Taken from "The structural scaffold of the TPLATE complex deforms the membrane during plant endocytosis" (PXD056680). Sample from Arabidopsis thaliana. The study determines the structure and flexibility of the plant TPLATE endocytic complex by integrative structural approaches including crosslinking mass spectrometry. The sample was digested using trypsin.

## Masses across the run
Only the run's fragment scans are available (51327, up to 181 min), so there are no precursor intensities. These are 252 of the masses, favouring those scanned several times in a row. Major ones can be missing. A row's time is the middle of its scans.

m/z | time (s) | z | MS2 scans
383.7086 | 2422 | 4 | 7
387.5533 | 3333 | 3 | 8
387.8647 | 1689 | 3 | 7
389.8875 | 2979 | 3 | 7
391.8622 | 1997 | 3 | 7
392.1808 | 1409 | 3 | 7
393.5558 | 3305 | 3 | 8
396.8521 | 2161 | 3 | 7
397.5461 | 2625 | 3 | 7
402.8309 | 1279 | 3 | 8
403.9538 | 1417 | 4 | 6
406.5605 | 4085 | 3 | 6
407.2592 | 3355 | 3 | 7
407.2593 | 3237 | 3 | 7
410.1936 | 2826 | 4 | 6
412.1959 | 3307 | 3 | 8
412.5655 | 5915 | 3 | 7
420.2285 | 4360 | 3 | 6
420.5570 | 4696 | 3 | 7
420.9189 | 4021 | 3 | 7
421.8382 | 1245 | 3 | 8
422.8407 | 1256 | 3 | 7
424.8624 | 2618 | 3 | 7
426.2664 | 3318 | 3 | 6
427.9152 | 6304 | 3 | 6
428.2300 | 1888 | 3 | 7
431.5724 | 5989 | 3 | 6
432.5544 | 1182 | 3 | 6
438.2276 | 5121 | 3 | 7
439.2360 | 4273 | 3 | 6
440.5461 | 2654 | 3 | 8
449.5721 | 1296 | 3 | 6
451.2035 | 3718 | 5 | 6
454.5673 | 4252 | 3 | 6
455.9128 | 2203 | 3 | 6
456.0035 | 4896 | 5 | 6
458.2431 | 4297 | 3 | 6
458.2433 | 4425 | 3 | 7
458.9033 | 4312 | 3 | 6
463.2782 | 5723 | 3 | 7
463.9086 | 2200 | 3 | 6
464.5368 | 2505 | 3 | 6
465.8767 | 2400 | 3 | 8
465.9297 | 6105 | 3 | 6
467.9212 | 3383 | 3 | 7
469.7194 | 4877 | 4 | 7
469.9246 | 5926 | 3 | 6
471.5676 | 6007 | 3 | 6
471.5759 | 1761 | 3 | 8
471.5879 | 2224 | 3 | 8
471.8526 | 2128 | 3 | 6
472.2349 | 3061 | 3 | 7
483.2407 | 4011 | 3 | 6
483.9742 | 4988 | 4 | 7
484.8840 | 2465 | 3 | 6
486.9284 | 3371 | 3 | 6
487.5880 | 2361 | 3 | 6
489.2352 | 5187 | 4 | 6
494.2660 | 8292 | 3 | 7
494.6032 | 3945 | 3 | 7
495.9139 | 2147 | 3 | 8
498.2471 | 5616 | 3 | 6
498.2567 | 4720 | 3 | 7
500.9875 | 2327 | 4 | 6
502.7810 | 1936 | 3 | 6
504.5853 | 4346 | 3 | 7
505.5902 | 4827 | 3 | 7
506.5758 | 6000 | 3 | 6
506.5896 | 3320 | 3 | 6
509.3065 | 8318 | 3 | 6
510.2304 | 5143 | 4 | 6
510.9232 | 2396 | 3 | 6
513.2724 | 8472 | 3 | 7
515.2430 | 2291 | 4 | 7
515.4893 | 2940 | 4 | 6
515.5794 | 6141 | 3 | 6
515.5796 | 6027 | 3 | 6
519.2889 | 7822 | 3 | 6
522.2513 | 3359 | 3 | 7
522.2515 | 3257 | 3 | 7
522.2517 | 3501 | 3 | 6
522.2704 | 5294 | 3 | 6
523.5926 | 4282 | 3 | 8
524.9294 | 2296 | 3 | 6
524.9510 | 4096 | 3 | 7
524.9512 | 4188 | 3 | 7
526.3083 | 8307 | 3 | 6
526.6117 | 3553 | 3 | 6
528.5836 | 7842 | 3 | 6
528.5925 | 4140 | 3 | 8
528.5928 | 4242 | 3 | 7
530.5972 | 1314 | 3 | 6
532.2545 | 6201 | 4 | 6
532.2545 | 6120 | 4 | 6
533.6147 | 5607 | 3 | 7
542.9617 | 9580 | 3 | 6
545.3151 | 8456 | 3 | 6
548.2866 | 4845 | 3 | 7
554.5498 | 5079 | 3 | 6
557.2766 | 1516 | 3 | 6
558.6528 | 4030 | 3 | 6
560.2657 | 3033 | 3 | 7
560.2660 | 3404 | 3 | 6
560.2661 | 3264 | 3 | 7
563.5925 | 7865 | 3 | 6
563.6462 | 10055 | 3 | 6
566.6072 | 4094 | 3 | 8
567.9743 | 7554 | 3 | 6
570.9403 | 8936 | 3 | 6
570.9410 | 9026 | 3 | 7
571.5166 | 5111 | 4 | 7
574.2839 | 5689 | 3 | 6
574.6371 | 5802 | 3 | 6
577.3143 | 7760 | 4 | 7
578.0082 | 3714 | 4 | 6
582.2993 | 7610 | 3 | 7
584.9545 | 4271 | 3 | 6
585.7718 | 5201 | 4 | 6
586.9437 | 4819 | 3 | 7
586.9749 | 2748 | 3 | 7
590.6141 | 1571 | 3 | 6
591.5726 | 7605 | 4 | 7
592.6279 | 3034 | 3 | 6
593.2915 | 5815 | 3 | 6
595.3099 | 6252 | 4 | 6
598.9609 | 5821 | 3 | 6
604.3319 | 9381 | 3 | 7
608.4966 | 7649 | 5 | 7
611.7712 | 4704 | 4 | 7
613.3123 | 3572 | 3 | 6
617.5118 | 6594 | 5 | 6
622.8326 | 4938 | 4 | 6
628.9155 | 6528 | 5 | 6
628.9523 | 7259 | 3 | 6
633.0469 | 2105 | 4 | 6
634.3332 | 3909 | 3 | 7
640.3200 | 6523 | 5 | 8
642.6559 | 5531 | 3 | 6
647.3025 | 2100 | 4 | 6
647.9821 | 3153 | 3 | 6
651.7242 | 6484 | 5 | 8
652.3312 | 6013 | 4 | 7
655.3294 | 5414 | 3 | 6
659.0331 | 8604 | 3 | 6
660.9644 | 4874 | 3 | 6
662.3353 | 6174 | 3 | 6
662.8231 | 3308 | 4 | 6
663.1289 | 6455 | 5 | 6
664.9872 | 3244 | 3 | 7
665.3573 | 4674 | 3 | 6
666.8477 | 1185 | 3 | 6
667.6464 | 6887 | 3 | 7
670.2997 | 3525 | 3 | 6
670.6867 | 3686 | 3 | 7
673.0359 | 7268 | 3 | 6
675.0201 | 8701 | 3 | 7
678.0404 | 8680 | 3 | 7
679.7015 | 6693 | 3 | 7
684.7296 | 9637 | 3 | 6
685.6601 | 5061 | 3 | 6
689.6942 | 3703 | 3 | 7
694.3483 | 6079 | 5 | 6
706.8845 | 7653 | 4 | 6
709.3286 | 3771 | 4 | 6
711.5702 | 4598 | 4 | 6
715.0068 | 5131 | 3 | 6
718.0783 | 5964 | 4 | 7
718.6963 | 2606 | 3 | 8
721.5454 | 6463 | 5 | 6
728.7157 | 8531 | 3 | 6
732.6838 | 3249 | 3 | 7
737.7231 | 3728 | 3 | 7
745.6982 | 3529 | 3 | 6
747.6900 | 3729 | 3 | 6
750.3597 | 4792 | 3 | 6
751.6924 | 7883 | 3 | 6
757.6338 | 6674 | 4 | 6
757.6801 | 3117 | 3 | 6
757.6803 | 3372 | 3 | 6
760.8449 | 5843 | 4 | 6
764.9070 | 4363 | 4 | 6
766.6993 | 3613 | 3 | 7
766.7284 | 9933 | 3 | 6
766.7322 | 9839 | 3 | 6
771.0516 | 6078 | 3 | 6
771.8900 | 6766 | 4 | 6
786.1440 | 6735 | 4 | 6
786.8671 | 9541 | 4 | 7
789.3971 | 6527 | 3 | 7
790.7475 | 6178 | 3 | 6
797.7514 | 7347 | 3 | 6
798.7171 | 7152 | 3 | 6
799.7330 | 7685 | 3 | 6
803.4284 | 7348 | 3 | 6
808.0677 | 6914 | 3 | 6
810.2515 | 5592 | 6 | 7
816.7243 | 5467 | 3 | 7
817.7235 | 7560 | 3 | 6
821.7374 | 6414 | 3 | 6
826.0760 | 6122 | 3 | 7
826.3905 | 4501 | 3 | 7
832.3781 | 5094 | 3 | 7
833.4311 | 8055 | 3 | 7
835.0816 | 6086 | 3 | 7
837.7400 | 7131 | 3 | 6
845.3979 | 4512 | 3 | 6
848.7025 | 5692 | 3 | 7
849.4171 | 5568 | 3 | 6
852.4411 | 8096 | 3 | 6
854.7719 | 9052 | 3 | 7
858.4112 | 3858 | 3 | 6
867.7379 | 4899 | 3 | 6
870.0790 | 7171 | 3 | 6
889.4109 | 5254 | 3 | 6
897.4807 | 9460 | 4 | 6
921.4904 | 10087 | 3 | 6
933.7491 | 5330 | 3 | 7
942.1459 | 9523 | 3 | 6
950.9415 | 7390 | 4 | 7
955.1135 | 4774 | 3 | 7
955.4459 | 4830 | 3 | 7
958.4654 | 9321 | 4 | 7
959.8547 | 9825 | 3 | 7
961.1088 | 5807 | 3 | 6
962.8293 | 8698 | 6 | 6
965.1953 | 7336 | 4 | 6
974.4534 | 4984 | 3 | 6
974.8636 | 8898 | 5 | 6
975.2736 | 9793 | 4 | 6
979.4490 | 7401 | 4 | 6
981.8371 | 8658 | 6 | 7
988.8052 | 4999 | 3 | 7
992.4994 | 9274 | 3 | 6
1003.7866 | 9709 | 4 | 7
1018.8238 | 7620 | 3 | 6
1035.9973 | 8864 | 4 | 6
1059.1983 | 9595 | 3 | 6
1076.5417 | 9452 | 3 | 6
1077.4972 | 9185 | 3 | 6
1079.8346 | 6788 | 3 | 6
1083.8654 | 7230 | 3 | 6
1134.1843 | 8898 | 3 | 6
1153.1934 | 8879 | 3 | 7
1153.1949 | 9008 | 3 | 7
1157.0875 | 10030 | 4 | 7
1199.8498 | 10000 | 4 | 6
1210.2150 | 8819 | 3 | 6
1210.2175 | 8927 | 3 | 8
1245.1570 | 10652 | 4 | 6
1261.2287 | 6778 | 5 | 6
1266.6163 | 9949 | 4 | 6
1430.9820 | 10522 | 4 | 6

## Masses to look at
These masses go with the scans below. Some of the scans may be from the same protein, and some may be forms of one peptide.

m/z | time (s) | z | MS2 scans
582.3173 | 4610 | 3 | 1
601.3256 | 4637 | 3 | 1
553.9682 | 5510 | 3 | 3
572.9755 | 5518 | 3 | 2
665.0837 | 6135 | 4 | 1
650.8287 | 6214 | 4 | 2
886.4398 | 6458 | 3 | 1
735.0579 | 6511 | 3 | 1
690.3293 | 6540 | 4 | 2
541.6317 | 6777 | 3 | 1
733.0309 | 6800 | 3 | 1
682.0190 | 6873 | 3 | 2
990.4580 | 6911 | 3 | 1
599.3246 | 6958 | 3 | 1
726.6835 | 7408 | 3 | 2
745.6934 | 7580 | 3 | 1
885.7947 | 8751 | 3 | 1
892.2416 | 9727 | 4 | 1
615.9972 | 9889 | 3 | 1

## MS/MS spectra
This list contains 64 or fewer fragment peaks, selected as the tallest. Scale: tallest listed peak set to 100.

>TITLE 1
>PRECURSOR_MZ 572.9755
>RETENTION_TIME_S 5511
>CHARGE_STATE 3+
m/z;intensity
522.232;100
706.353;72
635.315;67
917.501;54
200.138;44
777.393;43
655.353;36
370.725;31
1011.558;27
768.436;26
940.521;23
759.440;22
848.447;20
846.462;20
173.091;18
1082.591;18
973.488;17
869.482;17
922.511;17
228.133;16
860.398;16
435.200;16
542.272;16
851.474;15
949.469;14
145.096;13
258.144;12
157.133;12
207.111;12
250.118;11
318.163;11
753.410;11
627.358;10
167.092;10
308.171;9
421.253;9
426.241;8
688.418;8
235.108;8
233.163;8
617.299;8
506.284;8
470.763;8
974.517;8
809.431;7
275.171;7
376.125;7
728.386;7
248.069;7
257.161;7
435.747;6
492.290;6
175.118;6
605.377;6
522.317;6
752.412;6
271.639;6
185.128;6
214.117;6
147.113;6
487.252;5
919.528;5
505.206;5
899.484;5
Shortlist:
1. YAIH[Carbamidomethyl]LITAAALSC[Carbamidomethyl]QK [0.70]
From: RuvB-like helicase (AT9943_LOCUS23344, A0A7G2FL66), if the peptide is right
Ion assignments: y1 (147.11) | y2 (275.17) | y3 (435.20) | y4 (522.23) | y5 (635.32) | y5(2+) (318.16) | y6 (706.35) | y7 (777.39) | y9 (949.47) | b2 (235.11) | b4 (542.27) | b4(2+) (271.64) | b5 (655.35) | b6 (768.44) | b7 (869.48) | b8 (940.52) | b8(2+) (470.76) | b9 (1011.56) | b9(2+) (506.28) | b10 (1082.59) | y2-H2O (257.16) | y2-NH3 (258.14) | y4-NH3 (505.21) | y5-H2O (617.30) | b7-H2O (851.47) | b7-H2O(2+) (426.24) | b8-H2O (922.51) | a2 (207.11) | a5 (627.36) | internal TA-CO (145.10) | internal AI-CO (157.13) | internal TA (173.09) | internal AI (185.13) | internal AAA (214.12) | internal SC[Carbamidomethyl] (248.07) | internal IH[Carbamidomethyl] (308.17) | internal SC[Carbamidomethyl]Q (376.13) | internal IH[Carbamidomethyl]L (421.25) | internal AIH[Carbamidomethyl]L (492.29)

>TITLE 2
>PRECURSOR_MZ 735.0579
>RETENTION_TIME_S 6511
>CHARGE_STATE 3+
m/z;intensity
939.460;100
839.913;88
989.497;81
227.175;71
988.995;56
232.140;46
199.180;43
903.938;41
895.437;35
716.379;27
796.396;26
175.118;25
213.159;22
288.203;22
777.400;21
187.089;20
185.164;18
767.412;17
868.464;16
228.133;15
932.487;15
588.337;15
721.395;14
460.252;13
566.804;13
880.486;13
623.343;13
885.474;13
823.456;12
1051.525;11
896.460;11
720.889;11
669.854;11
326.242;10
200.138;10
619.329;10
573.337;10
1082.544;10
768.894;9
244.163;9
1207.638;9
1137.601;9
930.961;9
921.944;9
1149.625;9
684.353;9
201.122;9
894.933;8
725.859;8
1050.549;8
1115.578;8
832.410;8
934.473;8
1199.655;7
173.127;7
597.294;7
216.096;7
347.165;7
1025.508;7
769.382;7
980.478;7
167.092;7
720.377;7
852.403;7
Shortlist:
1. LLVAQSC[Carbamidomethyl]GELAEYVRPEIR [0.99]
From: Uncharacterized protein T21H19_130 (T21H19_130, Q9LF07)
Ion assignments: y1 (175.12) | y2 (288.20) | y9(2+) (566.80) | y10(2+) (623.34) | y12(2+) (716.38) | y13(2+) (796.40) | y14(2+) (839.91) | y15(2+) (903.94) | y16(2+) (939.46) | y17(2+) (989.00) | b2 (227.18) | b3 (326.24) | y9-NH3 (1115.58) | y15-H2O(2+) (894.93) | y15-NH3(2+) (895.44) | y17-NH3(2+) (980.48) | a2 (199.18) | internal LV-CO (185.16) | internal LV (213.16) | internal QS (216.10) | y17(2+) isotope (989.50)

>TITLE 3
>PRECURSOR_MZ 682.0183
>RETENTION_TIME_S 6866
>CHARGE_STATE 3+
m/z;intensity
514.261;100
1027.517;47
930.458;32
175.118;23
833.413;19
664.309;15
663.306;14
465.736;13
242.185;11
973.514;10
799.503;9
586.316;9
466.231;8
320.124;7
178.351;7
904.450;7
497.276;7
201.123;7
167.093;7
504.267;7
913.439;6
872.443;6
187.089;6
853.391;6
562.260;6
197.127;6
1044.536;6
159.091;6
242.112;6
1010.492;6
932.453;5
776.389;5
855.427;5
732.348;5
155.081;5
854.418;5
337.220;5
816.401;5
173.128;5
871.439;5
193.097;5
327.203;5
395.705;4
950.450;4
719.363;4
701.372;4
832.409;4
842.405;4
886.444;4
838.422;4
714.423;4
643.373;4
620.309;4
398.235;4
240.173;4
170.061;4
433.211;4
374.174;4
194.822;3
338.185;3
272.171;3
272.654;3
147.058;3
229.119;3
Shortlist:
1. TSAIAAAFGGGLPPGITGTNDR [0.90]
From: Polypyrimidine tract-binding protein homolog 3 (At1g43190, Q6ICX4)
Ion assignments: y1 (175.12) | y5 (562.26) | y6 (663.31) | y7 (776.39) | y8 (833.41) | y9 (930.46) | y9(2+) (465.74) | y10 (1027.52) | y10(2+) (514.26) | b7 (586.32) | b11 (904.45) | y9-NH3 (913.44) | y10-NH3 (1010.49) | b3-H2O (242.11) | b6-H2O (497.28) | b11-H2O (886.44) | internal PG (155.08) | internal AIAA (327.20)

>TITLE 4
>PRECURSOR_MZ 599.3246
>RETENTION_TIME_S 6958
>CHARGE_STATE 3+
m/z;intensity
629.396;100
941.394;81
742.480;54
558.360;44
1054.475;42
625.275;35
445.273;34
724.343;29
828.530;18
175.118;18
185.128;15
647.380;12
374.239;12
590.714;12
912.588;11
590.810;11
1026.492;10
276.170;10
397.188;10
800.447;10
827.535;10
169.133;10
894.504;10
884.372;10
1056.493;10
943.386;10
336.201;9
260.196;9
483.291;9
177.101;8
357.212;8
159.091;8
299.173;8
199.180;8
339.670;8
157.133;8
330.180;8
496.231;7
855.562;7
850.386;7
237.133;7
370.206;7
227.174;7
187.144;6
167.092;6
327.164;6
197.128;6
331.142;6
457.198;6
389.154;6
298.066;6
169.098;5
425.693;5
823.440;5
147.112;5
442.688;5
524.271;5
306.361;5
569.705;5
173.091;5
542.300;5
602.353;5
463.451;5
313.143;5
Shortlist:
1. VHVC[Carbamidomethyl]EVC[Carbamidomethyl]GLIAIANLK [0.99]
From: DNA-directed RNA polymerase II subunit 2 (NRPB2, P38420)
Ion assignments: y1 (147.11) | y2 (260.20) | y3 (374.24) | y4 (445.27) | y5 (558.36) | y6 (629.40) | y7 (742.48) | y8 (855.56) | y9 (912.59) | b2 (237.13) | b3 (336.20) | b4 (496.23) | b5 (625.28) | b5(2+) (313.14) | b6 (724.34) | b7 (884.37) | b7(2+) (442.69) | b8 (941.39) | b9 (1054.48) | y3-NH3 (357.21) | internal IA-CO (157.13) | internal IA (185.13) | internal LI-CO (199.18) | internal LI (227.17) | internal IAN (299.17) | internal C[Carbamidomethyl]GL (331.14) | internal AIAN (370.21)

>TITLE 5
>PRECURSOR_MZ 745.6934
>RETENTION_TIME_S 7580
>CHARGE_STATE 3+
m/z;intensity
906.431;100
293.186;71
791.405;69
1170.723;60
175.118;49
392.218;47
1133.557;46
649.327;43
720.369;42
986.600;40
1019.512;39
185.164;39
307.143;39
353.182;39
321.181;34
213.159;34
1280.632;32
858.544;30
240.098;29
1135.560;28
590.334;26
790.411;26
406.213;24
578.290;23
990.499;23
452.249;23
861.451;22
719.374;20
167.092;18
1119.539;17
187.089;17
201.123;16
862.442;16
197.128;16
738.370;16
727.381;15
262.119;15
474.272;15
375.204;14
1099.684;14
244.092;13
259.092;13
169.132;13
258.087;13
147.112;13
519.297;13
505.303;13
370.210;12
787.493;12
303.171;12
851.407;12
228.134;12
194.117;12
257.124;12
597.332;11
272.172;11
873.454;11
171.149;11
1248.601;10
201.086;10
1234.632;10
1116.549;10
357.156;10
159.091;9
Shortlist:
1. [Carbamidomethyl]-QALVQFENEEEAAEALVC[Carbamidomethyl]K [0.30]
From: Polypyrimidine tract-binding protein homolog 3 (At1g43190, Q6ICX4), if the peptide is right
Ion assignments: y1 (147.11) | y2 (307.14) | y3 (406.21) | y4 (519.30) | y5 (590.33) | y6 (719.37) | y7 (790.41) | y8 (861.45) | y9 (990.50) | y10 (1119.54) | y11 (1248.60) | b2 (257.12) | b3 (370.21) | b5 (597.33) | b7 (873.45) | b9 (1116.55) | b2-NH3 (240.10) | b3-NH3 (353.18) | b4-NH3 (452.25) | b6-NH3 (727.38) | internal VQF (375.20)

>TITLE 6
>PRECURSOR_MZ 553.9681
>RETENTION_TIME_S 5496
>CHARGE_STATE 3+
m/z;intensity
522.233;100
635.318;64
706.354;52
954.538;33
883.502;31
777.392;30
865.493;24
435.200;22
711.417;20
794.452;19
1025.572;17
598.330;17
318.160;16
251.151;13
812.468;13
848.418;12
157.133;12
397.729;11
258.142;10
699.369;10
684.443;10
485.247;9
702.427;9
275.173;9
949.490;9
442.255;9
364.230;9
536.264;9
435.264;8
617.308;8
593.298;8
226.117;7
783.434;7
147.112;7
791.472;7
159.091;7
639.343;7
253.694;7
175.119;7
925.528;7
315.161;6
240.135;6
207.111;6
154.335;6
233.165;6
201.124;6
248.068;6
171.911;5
Shortlist:
1. YAIHLITAAALSC[Carbamidomethyl]QK [0.99]
From: RuvB-like helicase (AT9943_LOCUS23344, A0A7G2FL66)
Ion assignments: y1 (147.11) | y2 (275.17) | y3 (435.20) | y4 (522.23) | y5 (635.32) | y5(2+) (318.16) | y6 (706.35) | y7 (777.39) | y8 (848.42) | y9 (949.49) | b4 (485.25) | b5 (598.33) | b6 (711.42) | b7 (812.47) | b8 (883.50) | b8(2+) (442.26) | b9 (954.54) | b10 (1025.57) | y2-NH3 (258.14) | y5-H2O (617.31) | b7-H2O (794.45) | b7-H2O(2+) (397.73) | b8-H2O (865.49) | a2 (207.11) | internal LS (201.12) | internal SC[Carbamidomethyl] (248.07) | internal IH (251.15)

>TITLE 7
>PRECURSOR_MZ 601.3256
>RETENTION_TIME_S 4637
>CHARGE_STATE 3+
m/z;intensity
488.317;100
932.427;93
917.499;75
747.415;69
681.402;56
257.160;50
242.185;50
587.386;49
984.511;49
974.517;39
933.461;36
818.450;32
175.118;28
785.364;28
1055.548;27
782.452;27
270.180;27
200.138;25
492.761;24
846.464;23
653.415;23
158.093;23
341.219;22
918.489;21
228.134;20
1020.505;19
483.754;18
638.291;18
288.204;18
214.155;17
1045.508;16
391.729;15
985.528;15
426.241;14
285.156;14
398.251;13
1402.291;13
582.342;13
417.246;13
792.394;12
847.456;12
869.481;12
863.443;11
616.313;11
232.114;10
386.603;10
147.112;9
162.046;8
Shortlist:
1. [Carbamidomethyl]-ALRPSVTSDAC[Carbamidomethyl]VSLLR [0.65]
From: Uncharacterized protein F14F8_60 (F14F8_60, Q9LFV8), if the peptide is right
Ion assignments: y1 (175.12) | y2 (288.20) | y4 (488.32) | y5 (587.39) | y6 (747.42) | y7 (818.45) | y9 (1020.51) | b3 (398.25) | b5 (582.34) | b6 (681.40) | b7 (782.45) | b7(2+) (391.73) | b8 (869.48) | b9 (984.51) | b9(2+) (492.76) | b10 (1055.55) | y1-NH3 (158.09) | b8-H2O(2+) (426.24) | b9-H2O(2+) (483.75) | a2 (214.16)

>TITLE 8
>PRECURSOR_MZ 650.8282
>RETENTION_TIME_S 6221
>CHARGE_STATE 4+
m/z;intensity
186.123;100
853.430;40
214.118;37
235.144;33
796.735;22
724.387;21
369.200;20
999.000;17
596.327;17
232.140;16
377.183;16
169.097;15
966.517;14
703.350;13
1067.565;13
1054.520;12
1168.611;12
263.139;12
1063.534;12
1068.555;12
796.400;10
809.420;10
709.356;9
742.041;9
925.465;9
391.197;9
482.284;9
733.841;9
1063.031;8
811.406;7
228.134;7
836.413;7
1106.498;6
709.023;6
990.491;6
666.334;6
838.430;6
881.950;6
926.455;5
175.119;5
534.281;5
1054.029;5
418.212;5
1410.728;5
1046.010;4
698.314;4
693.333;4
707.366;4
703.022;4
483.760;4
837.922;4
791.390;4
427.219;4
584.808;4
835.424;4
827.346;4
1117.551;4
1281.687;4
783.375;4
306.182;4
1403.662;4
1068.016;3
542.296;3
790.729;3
Shortlist:
1. NVYVQFSSHQELTTIEQNIHGR [0.99]
From: Polypyrimidine tract-binding protein homolog 3 (At1g43190, Q6ICX4)
Ion assignments: y1 (175.12) | y2 (232.14) | y3 (369.20) | y4 (482.28) | y5 (596.33) | y6 (724.39) | y7 (853.43) | y7(2+) (427.22) | y8 (966.52) | y8(2+) (483.76) | y9 (1067.57) | y9(2+) (534.28) | y10 (1168.61) | y10(2+) (584.81) | y11 (1281.69) | y12 (1410.73) | y14(2+) (838.43) | y15(2+) (881.95) | y16(2+) (925.47) | y17(2+) (999.00) | y17(3+) (666.33) | y18(2+) (1063.03) | y18(3+) (709.02) | y19(3+) (742.04) | y20(3+) (796.40) | b2 (214.12) | b3 (377.18) | y6-NH3 (707.37) | y7-H2O (835.42) | y7-NH3 (836.41) | y7-H2O(2+) (418.21) | y17-NH3(2+) (990.49) | y18-H2O(2+) (1054.03) | y18-NH3(2+) (1054.52) | a2 (186.12) | internal VQ (228.13) | internal VY-CO (235.14) | internal VY (263.14) | internal YVQ (391.20) | y18(3+) isotope (709.36) | y20(3+) isotope (796.74) | y18(2+) isotope (1063.53)

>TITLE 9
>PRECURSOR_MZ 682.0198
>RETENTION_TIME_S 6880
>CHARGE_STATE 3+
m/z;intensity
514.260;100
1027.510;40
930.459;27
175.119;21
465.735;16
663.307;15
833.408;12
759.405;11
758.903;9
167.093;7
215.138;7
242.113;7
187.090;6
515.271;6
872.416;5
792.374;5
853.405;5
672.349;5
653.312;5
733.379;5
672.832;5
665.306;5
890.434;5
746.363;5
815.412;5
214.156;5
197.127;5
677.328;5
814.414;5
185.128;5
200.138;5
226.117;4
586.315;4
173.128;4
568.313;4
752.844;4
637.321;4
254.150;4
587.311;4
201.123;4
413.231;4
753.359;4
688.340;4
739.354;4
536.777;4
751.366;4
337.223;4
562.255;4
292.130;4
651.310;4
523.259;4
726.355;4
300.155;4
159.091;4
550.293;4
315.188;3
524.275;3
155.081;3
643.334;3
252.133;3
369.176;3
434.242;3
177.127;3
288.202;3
Same precursor as scan 3 and at about the same time. Recurring here: scan 3's y1, y5, y6, y8, y9, y9(2+), y10 and y10(2+).
Shortlist:
1. TSAIAAAFGGGLPPGITGTNDR [0.90]
From: Polypyrimidine tract-binding protein homolog 3 (At1g43190, Q6ICX4)
Ion assignments: y1 (175.12) | y5 (562.26) | y6 (663.31) | y8 (833.41) | y9 (930.46) | y9(2+) (465.74) | y10 (1027.51) | y10(2+) (514.26) | b7 (586.32) | b8 (733.38) | b3-H2O (242.11) | b7-H2O (568.31) | internal PG (155.08) | internal AI (185.13) | internal IT-H2O (197.13) | internal IT (215.14) | internal PPG (252.13)

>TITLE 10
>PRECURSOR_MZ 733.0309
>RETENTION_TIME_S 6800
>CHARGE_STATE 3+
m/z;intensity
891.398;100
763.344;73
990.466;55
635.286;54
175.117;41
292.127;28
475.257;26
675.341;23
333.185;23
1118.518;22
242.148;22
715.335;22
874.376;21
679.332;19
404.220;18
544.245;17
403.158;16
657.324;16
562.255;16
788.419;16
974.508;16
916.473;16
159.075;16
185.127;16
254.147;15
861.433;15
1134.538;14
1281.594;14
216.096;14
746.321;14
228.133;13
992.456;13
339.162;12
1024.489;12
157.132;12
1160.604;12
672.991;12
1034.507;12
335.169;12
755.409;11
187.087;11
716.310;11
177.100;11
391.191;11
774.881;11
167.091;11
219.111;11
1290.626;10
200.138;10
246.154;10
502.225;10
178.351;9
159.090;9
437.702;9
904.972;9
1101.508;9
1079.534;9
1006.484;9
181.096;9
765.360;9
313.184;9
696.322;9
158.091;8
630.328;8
Shortlist:
1. SAGFQALIQYQVQQC[Carbamidomethyl]AASAR [0.99]
From: Polypyrimidine tract-binding protein homolog 3 (At1g43190, Q6ICX4)
Ion assignments: y1 (175.12) | y2 (246.15) | y3 (333.19) | y4 (404.22) | y5 (475.26) | y6 (635.29) | y7 (763.34) | y8 (891.40) | y9 (990.47) | y10 (1118.52) | y11 (1281.59) | b2 (159.08) | b3 (216.10) | b6 (562.26) | b7 (675.34) | b8 (788.42) | b9 (916.47) | b10 (1079.53) | y1-NH3 (158.09) | y7-NH3 (746.32) | y8-NH3 (874.38) | y10-NH3 (1101.51) | y12-H2O(2+) (696.32) | b6-H2O (544.25) | b7-H2O (657.32) | internal AL-CO (157.13) | internal AL (185.13) | internal QV-CO (200.14) | internal QV (228.13) | internal IQ (242.15) | internal QY (292.13) | internal QAL (313.18) | internal YQV (391.19)

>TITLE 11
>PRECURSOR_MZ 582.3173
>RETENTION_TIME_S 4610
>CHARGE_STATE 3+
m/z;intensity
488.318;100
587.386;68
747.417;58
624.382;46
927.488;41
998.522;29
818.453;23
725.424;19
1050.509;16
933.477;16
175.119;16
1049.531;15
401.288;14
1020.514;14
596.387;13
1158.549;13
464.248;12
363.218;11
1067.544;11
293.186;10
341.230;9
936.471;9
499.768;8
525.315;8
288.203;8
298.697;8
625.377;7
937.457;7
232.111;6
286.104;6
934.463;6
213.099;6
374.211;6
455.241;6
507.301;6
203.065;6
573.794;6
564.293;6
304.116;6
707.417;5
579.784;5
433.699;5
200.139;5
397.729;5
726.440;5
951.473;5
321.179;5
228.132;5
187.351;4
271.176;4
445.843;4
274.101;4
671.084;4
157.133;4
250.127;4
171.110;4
Shortlist:
1. ALRPSVTSDAC[Carbamidomethyl]VSLLR [0.99]
From: Uncharacterized protein F14F8_60 (F14F8_60, Q9LFV8)
Ion assignments: y1 (175.12) | y2 (288.20) | y3 (401.29) | y4 (488.32) | y5 (587.39) | y6 (747.42) | y6(2+) (374.21) | y7 (818.45) | y8 (933.48) | y9 (1020.51) | b3 (341.23) | b5 (525.32) | b6 (624.38) | b7 (725.42) | b7(2+) (363.22) | b9 (927.49) | b9(2+) (464.25) | b10 (998.52) | b10(2+) (499.77) | b11 (1158.55) | b11(2+) (579.78) | y2-NH3 (271.18) | b5-H2O (507.30) | b7-H2O (707.42) | b8-H2O(2+) (397.73) | b9-H2O(2+) (455.24) | a2 (157.13) | a6 (596.39) | internal SD (203.07) | internal SDA (274.10) | internal TSD-H2O (286.10) | internal TSD (304.12)

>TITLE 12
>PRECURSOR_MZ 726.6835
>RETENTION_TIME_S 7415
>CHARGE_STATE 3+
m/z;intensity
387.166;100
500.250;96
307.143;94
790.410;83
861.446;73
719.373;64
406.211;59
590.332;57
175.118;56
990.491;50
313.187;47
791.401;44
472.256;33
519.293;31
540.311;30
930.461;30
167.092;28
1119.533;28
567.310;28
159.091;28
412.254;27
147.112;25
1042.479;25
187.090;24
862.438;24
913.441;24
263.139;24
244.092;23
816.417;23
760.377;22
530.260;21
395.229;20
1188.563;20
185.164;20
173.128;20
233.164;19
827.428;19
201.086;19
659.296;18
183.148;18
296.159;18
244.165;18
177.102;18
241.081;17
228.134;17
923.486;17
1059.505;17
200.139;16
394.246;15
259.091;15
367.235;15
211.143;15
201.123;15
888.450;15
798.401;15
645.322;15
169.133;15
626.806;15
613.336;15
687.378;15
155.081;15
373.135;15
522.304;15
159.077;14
Shortlist:
1. QALVQFENEEEAAEALVC[Carbamidomethyl]K [0.99]
From: Polypyrimidine tract-binding protein homolog 3 (At1g43190, Q6ICX4)
Ion assignments: y1 (147.11) | y2 (307.14) | y3 (406.21) | y4 (519.29) | y5 (590.33) | y6 (719.37) | y7 (790.41) | y8 (861.45) | y9 (990.49) | y10 (1119.53) | b3 (313.19) | b4 (412.25) | b5 (540.31) | b6 (687.38) | b7 (816.42) | b8 (930.46) | b9 (1059.51) | b10 (1188.56) | b3-NH3 (296.16) | b4-H2O (394.25) | b4-NH3 (395.23) | b5-H2O (522.30) | b7-H2O (798.40) | b8-NH3 (913.44) | b9-NH3 (1042.48) | internal VQ-CO (200.14) | internal EA (201.09) | internal VQ (228.13) | internal EE-H2O (241.08) | internal EN (244.09) | internal EE (259.09) | internal ENE (373.14)

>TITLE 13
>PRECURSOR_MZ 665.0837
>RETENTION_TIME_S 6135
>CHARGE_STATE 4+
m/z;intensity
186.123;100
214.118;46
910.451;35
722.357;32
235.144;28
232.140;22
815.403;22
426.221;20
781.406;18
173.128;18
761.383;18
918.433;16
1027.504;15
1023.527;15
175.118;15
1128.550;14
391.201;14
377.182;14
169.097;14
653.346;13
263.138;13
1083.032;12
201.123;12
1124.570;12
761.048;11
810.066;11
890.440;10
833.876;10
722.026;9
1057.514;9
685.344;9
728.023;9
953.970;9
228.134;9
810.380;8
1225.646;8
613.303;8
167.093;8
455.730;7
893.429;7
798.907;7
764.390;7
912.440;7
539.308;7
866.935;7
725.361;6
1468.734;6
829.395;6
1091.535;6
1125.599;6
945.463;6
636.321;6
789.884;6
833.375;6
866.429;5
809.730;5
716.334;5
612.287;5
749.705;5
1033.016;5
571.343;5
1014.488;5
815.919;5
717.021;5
Relative to scan 8, this peptide measures about 57.02 Da heavier. Shared peaks include that scan's b2, b3, y1 and y2. Shifted by that mass: scan 8's y3 to 426.22, y4 to 539.31, y5 to 653.35, y6 to 781.41, y7 to 910.45.
Shortlist:
1. NVYVQFSSHQELTTIEQNIH[Carbamidomethyl]GR [0.90]
From: Polypyrimidine tract-binding protein homolog 3 (At1g43190, Q6ICX4)
Ion assignments: y1 (175.12) | y2 (232.14) | y3 (426.22) | y4 (539.31) | y5 (653.35) | y6 (781.41) | y6(2+) (391.20) | y7 (910.45) | y7(2+) (455.73) | y8 (1023.53) | y9 (1124.57) | y14(2+) (866.94) | y16(2+) (953.97) | y16(3+) (636.32) | y17(2+) (1027.50) | y17(3+) (685.34) | y18(2+) (1091.54) | y18(3+) (728.02) | y19(3+) (761.05) | y20(3+) (815.40) | b2 (214.12) | b3 (377.18) | y6-NH3 (764.39) | y7-NH3 (893.43) | y16-NH3(2+) (945.46) | y18-NH3(2+) (1083.03) | a2 (186.12) | internal VQ (228.13) | internal VY-CO (235.14) | internal VY (263.14) | y19(3+) isotope (761.38)

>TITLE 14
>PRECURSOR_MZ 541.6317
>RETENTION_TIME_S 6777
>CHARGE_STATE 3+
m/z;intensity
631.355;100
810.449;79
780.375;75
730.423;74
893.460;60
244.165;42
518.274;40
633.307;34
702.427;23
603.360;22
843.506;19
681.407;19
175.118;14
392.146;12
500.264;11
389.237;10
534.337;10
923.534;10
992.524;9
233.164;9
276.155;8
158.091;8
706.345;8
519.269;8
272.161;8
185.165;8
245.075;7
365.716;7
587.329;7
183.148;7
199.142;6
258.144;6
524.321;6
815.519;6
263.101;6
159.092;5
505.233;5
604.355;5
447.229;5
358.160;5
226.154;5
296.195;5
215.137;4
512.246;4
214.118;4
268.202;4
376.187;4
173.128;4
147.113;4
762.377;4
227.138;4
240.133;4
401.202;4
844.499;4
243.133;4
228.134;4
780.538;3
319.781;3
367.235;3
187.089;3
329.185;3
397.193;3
Shortlist:
1. RPYTLVLFDEIEK [0.99]
From: Chaperone protein ClpC2, chloroplastic (CLPC2, Q9SXJ7)
Ion assignments: y1 (147.11) | y2 (276.16) | y3 (389.24) | y5 (633.31) | y6 (780.38) | y7 (893.46) | y7(2+) (447.23) | y8 (992.52) | b4 (518.27) | b5 (631.36) | b6 (730.42) | b6(2+) (365.72) | b7 (843.51) | y2-H2O (258.14) | b4-H2O (500.26) | a5 (603.36) | a6 (702.43) | internal TL (215.14) | internal EI (243.13) | internal DE (245.08) | internal FD (263.10) | internal DEI (358.16) | internal LFD (376.19) | internal FDE (392.15)

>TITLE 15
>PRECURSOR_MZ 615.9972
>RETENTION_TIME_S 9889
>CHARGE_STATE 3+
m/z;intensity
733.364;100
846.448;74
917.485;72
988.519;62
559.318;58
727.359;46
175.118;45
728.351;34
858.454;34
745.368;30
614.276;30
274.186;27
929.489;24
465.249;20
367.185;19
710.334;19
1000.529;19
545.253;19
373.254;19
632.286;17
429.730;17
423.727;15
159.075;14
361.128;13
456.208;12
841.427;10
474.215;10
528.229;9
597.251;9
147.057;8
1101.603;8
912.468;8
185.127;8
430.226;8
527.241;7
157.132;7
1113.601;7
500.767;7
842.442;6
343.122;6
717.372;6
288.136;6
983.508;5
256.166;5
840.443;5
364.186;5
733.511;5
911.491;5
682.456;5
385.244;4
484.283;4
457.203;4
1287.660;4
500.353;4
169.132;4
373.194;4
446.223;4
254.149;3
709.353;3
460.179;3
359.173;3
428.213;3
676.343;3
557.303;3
Shortlist: unknown

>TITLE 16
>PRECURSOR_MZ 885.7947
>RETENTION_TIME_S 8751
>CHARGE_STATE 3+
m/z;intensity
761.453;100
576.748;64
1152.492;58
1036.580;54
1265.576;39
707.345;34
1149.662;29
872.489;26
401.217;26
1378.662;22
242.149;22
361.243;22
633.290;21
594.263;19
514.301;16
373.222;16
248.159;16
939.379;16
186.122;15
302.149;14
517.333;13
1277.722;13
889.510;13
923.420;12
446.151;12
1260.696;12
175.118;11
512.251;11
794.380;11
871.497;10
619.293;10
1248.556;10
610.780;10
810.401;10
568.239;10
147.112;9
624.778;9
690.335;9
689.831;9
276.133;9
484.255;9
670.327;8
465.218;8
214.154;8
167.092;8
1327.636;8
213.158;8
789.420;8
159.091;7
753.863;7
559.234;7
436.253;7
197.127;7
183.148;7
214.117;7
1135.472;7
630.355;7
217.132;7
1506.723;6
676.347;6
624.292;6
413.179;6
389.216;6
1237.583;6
Shortlist:
1. NVGH[Carbamidomethyl]EISENDLLQLFQPFGVITK [0.70]
From: Polypyrimidine tract-binding protein homolog 3 (At1g43190, Q6ICX4), if the peptide is right
Ion assignments: y1 (147.11) | y2 (248.16) | y3 (361.24) | y5 (517.33) | y7 (761.45) | y8 (889.51) | y9 (1036.58) | y10 (1149.66) | y11 (1277.72) | b2 (214.12) | b4 (465.22) | b5 (594.26) | b6 (707.35) | b7 (794.38) | b8 (923.42) | b10 (1152.49) | b10(2+) (576.75) | b11 (1265.58) | b11(2+) (633.29) | b12 (1378.66) | b12(2+) (689.83) | b13 (1506.72) | b13(2+) (753.86) | b14(2+) (810.40) | y8-H2O (871.50) | y8-NH3 (872.49) | y8-H2O(2+) (436.25) | y11-NH3 (1260.70) | y11-H2O(2+) (630.36) | b10-NH3 (1135.47) | b10-NH3(2+) (568.24) | b11-NH3 (1248.56) | b11-H2O(2+) (624.29) | b11-NH3(2+) (624.78) | a2 (186.12) | a11 (1237.58) | internal VI (213.16) | internal LQ-CO (214.15) | internal LQ (242.15) | internal FQ (276.13) | internal PFG (302.15) | internal QLF (389.22) | internal PFGV (401.22) | internal SEND (446.15) | internal PFGVI (514.30) | b12(2+) isotope (690.34)

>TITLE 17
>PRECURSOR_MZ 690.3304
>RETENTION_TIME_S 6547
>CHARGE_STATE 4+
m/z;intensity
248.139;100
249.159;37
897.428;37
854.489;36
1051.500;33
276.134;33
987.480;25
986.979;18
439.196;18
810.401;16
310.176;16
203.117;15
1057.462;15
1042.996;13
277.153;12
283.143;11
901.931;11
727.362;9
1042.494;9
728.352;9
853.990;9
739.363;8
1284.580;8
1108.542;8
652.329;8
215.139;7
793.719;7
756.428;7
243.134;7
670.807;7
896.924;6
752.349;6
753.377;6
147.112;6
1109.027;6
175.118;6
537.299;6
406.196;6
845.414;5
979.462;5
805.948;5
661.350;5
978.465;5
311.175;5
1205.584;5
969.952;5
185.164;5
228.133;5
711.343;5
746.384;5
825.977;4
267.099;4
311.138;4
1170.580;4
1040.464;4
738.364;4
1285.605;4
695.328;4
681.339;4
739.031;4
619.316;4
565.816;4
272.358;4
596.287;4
Shortlist: no confident match

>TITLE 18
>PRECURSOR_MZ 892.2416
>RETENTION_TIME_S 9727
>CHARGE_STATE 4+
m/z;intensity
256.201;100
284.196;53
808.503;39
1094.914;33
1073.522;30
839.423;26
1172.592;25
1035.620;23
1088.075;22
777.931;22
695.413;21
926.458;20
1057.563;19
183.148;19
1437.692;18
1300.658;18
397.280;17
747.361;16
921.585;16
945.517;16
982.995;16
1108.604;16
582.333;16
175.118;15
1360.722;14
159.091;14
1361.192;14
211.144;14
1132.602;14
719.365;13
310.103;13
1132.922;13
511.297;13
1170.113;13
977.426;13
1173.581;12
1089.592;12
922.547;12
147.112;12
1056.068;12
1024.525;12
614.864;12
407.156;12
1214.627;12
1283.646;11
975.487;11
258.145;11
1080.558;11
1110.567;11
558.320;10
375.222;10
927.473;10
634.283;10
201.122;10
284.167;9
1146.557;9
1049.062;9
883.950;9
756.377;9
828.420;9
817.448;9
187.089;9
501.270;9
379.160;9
Shortlist:
1. [Carbamidomethyl]-ILLVTIHHMLYPITVDVLHQVFSPYGFVEK [0.80]
From: Polypyrimidine tract-binding protein homolog 3 (At1g43190, Q6ICX4), if the peptide is right
Ion assignments: y1 (147.11) | y3 (375.22) | y7 (839.42) | y8 (926.46) | y9 (1073.52) | y10 (1172.59) | y11 (1300.66) | y12(2+) (719.37) | y17(2+) (983.00) | y19(2+) (1088.08) | y28(3+) (1094.91) | y29(3+) (1132.60) | b2 (284.20) | b3 (397.28) | b9(2+) (558.32) | b10(2+) (614.86) | y2-H2O (258.15) | a2 (256.20) | internal PI-CO (183.15) | internal VT (201.12) | internal PI (211.14)

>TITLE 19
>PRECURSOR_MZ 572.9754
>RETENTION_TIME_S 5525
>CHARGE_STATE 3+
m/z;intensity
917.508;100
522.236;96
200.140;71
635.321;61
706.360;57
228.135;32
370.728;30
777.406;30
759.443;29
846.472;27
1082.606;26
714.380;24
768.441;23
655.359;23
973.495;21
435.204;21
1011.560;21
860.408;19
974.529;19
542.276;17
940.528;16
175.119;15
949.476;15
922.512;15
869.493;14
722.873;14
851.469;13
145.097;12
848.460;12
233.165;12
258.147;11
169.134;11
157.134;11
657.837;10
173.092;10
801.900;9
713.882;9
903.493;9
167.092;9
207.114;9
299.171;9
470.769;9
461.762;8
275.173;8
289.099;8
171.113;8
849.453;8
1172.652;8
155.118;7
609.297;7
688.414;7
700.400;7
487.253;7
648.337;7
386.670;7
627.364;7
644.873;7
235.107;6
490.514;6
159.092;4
Relative to scan 6, the neutral mass is about 57.02 Da heavier. Recurring here: scan 6's y2, y3, y4, y5, y6 and y9. Shifted by that mass: that scan's b4 to 542.28, b5 to 655.36, b6 to 768.44, b7 to 869.49, b8 to 940.53.
Shortlist:
1. YAIH[Carbamidomethyl]LITAAALSC[Carbamidomethyl]QK [0.70]
From: RuvB-like helicase (AT9943_LOCUS23344, A0A7G2FL66), if the peptide is right
Ion assignments: y2 (275.17) | y3 (435.20) | y4 (522.24) | y5 (635.32) | y6 (706.36) | y9 (949.48) | b2 (235.11) | b4 (542.28) | b5 (655.36) | b6 (768.44) | b7 (869.49) | b8 (940.53) | b8(2+) (470.77) | b9 (1011.56) | b10 (1082.61) | y2-NH3 (258.15) | b8-H2O (922.51) | b8-H2O(2+) (461.76) | a2 (207.11) | a5 (627.36) | internal TA-CO (145.10) | internal TA (173.09) | internal C[Carbamidomethyl]Q (289.10)

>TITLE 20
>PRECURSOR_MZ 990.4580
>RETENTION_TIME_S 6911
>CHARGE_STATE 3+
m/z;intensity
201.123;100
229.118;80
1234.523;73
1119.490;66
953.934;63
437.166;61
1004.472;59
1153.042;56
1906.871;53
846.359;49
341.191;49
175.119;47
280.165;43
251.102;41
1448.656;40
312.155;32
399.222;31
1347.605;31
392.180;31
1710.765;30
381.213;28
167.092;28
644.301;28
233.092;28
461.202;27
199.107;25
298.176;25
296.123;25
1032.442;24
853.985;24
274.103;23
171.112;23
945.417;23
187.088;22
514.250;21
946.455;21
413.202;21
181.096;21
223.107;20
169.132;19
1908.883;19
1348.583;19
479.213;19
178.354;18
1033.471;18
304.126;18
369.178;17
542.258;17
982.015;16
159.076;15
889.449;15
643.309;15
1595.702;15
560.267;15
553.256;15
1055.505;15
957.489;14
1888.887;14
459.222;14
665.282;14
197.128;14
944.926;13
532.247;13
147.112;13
Shortlist:
1. DLYSADPTVTPVDFTIDSSVSDSSEH[Carbamidomethyl]K [0.90]
From: DNA-directed RNA polymerases II, IV and V subunit 3 (NRPB3, Q39211)
Ion assignments: y1 (147.11) | y2 (341.19) | y5 (644.30) | y7 (846.36) | y8 (945.42) | y9 (1032.44) | y10 (1119.49) | y11 (1234.52) | y12 (1347.61) | y13 (1448.66) | y14 (1595.70) | y15 (1710.77) | y17 (1906.87) | y17(2+) (953.93) | y18(2+) (1004.47) | y21(2+) (1153.04) | b2 (229.12) | b3 (392.18) | b4 (479.21) | b6 (665.28) | y17-H2O (1888.89) | y17-H2O(2+) (944.93) | b4-H2O (461.20) | b5-H2O (532.25) | a2 (201.12) | internal SA (159.08) | internal PV-CO (169.13) | internal PT-CO (171.11) | internal PT-H2O (181.10) | internal PV (197.13) | internal PT (199.11) | internal YS-CO (223.11) | internal YS-H2O (233.09) | internal YS (251.10) | internal SAD (274.10) | internal PTV-H2O (280.17) | internal PTV (298.18) | internal PVD (312.16) | internal PTVT (399.22) | internal DPTV (413.20) | internal YSAD (437.17) | internal PVDF (459.22) | internal PVDFT (560.27)

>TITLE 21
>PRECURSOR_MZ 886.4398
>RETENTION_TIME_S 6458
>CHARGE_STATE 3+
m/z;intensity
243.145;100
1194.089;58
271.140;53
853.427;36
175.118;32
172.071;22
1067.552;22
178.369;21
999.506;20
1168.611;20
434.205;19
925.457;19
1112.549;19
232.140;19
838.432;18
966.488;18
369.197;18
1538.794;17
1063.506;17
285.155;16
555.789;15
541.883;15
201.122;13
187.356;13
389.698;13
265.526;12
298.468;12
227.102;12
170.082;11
Against scan 8, the neutral mass is about 57.01 Da heavier. Recurring here: scan 8's y1, y2, y3, y7, y9, y10, y14(2+) and y16(2+). Shifted by that mass: scan 8's b2 to 271.14, b3 to 434.21.
Shortlist:
1. [Carbamidomethyl]-NVYVQFSSHQELTTIEQNIHGR [0.85]
From: Polypyrimidine tract-binding protein homolog 3 (At1g43190, Q6ICX4)
Ion assignments: y1 (175.12) | y2 (232.14) | y3 (369.20) | y7 (853.43) | y9 (1067.55) | y10 (1168.61) | y13 (1538.79) | y14(2+) (838.43) | y16(2+) (925.46) | y19(2+) (1112.55) | y20(2+) (1194.09) | b1 (172.07) | b2 (271.14) | b3 (434.21) | a2 (243.15)

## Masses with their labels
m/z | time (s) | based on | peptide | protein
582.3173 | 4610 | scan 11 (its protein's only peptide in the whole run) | ALRPSVTSDAC[Carbamidomethyl]VSLLR | Uncharacterized protein F14F8_60 (Q9LFV8) (rests on one peptide)
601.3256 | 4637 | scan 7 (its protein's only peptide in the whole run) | [Carbamidomethyl]-ALRPSVTSDAC[Carbamidomethyl]VSLLR (uncertain) | Uncharacterized protein F14F8_60 (Q9LFV8), if the peptide is right (rests on one peptide)
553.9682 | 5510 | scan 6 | YAIHLITAAALSC[Carbamidomethyl]QK | RuvB-like helicase (A0A7G2FL66)
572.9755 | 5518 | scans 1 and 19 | YAIH[Carbamidomethyl]LITAAALSC[Carbamidomethyl]QK (uncertain) | RuvB-like helicase (A0A7G2FL66), if the peptide is right
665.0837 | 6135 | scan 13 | NVYVQFSSHQELTTIEQNIH[Carbamidomethyl]GR | At1g43190
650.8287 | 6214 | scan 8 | NVYVQFSSHQELTTIEQNIHGR | At1g43190
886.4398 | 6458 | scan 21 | [Carbamidomethyl]-NVYVQFSSHQELTTIEQNIHGR | At1g43190
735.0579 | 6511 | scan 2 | LLVAQSC[Carbamidomethyl]GELAEYVRPEIR | Uncharacterized protein T21H19_130 (Q9LF07)
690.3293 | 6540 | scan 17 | no label | -
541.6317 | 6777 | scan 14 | RPYTLVLFDEIEK | CLPC2
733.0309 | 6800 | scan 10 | SAGFQALIQYQVQQC[Carbamidomethyl]AASAR | At1g43190
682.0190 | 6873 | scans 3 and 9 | TSAIAAAFGGGLPPGITGTNDR | At1g43190
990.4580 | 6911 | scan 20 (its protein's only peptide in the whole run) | DLYSADPTVTPVDFTIDSSVSDSSEH[Carbamidomethyl]K | NRPB3 (rests on one peptide)
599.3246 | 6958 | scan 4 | VHVC[Carbamidomethyl]EVC[Carbamidomethyl]GLIAIANLK | NRPB2
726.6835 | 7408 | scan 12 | QALVQFENEEEAAEALVC[Carbamidomethyl]K | At1g43190
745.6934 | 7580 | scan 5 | [Carbamidomethyl]-QALVQFENEEEAAEALVC[Carbamidomethyl]K (only a guess) | At1g43190, if the peptide is right
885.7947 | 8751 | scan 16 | NVGH[Carbamidomethyl]EISENDLLQLFQPFGVITK (uncertain) | At1g43190, if the peptide is right
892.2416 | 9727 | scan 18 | [Carbamidomethyl]-ILLVTIHHMLYPITVDVLHQVFSPYGFVEK (uncertain) | At1g43190, if the peptide is right
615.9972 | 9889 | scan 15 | no label | -

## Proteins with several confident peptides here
- Scans 3, 8, 9, 10, 12, 13 and 21: 4 peptides of Polypyrimidine tract-binding protein homolog 3 (At1g43190, Q6ICX4). These scans cover residues 72-93, 136-155, 223-244 and 394-412 of its 432 residues. Scans 5, 16 and 18 may belong here too.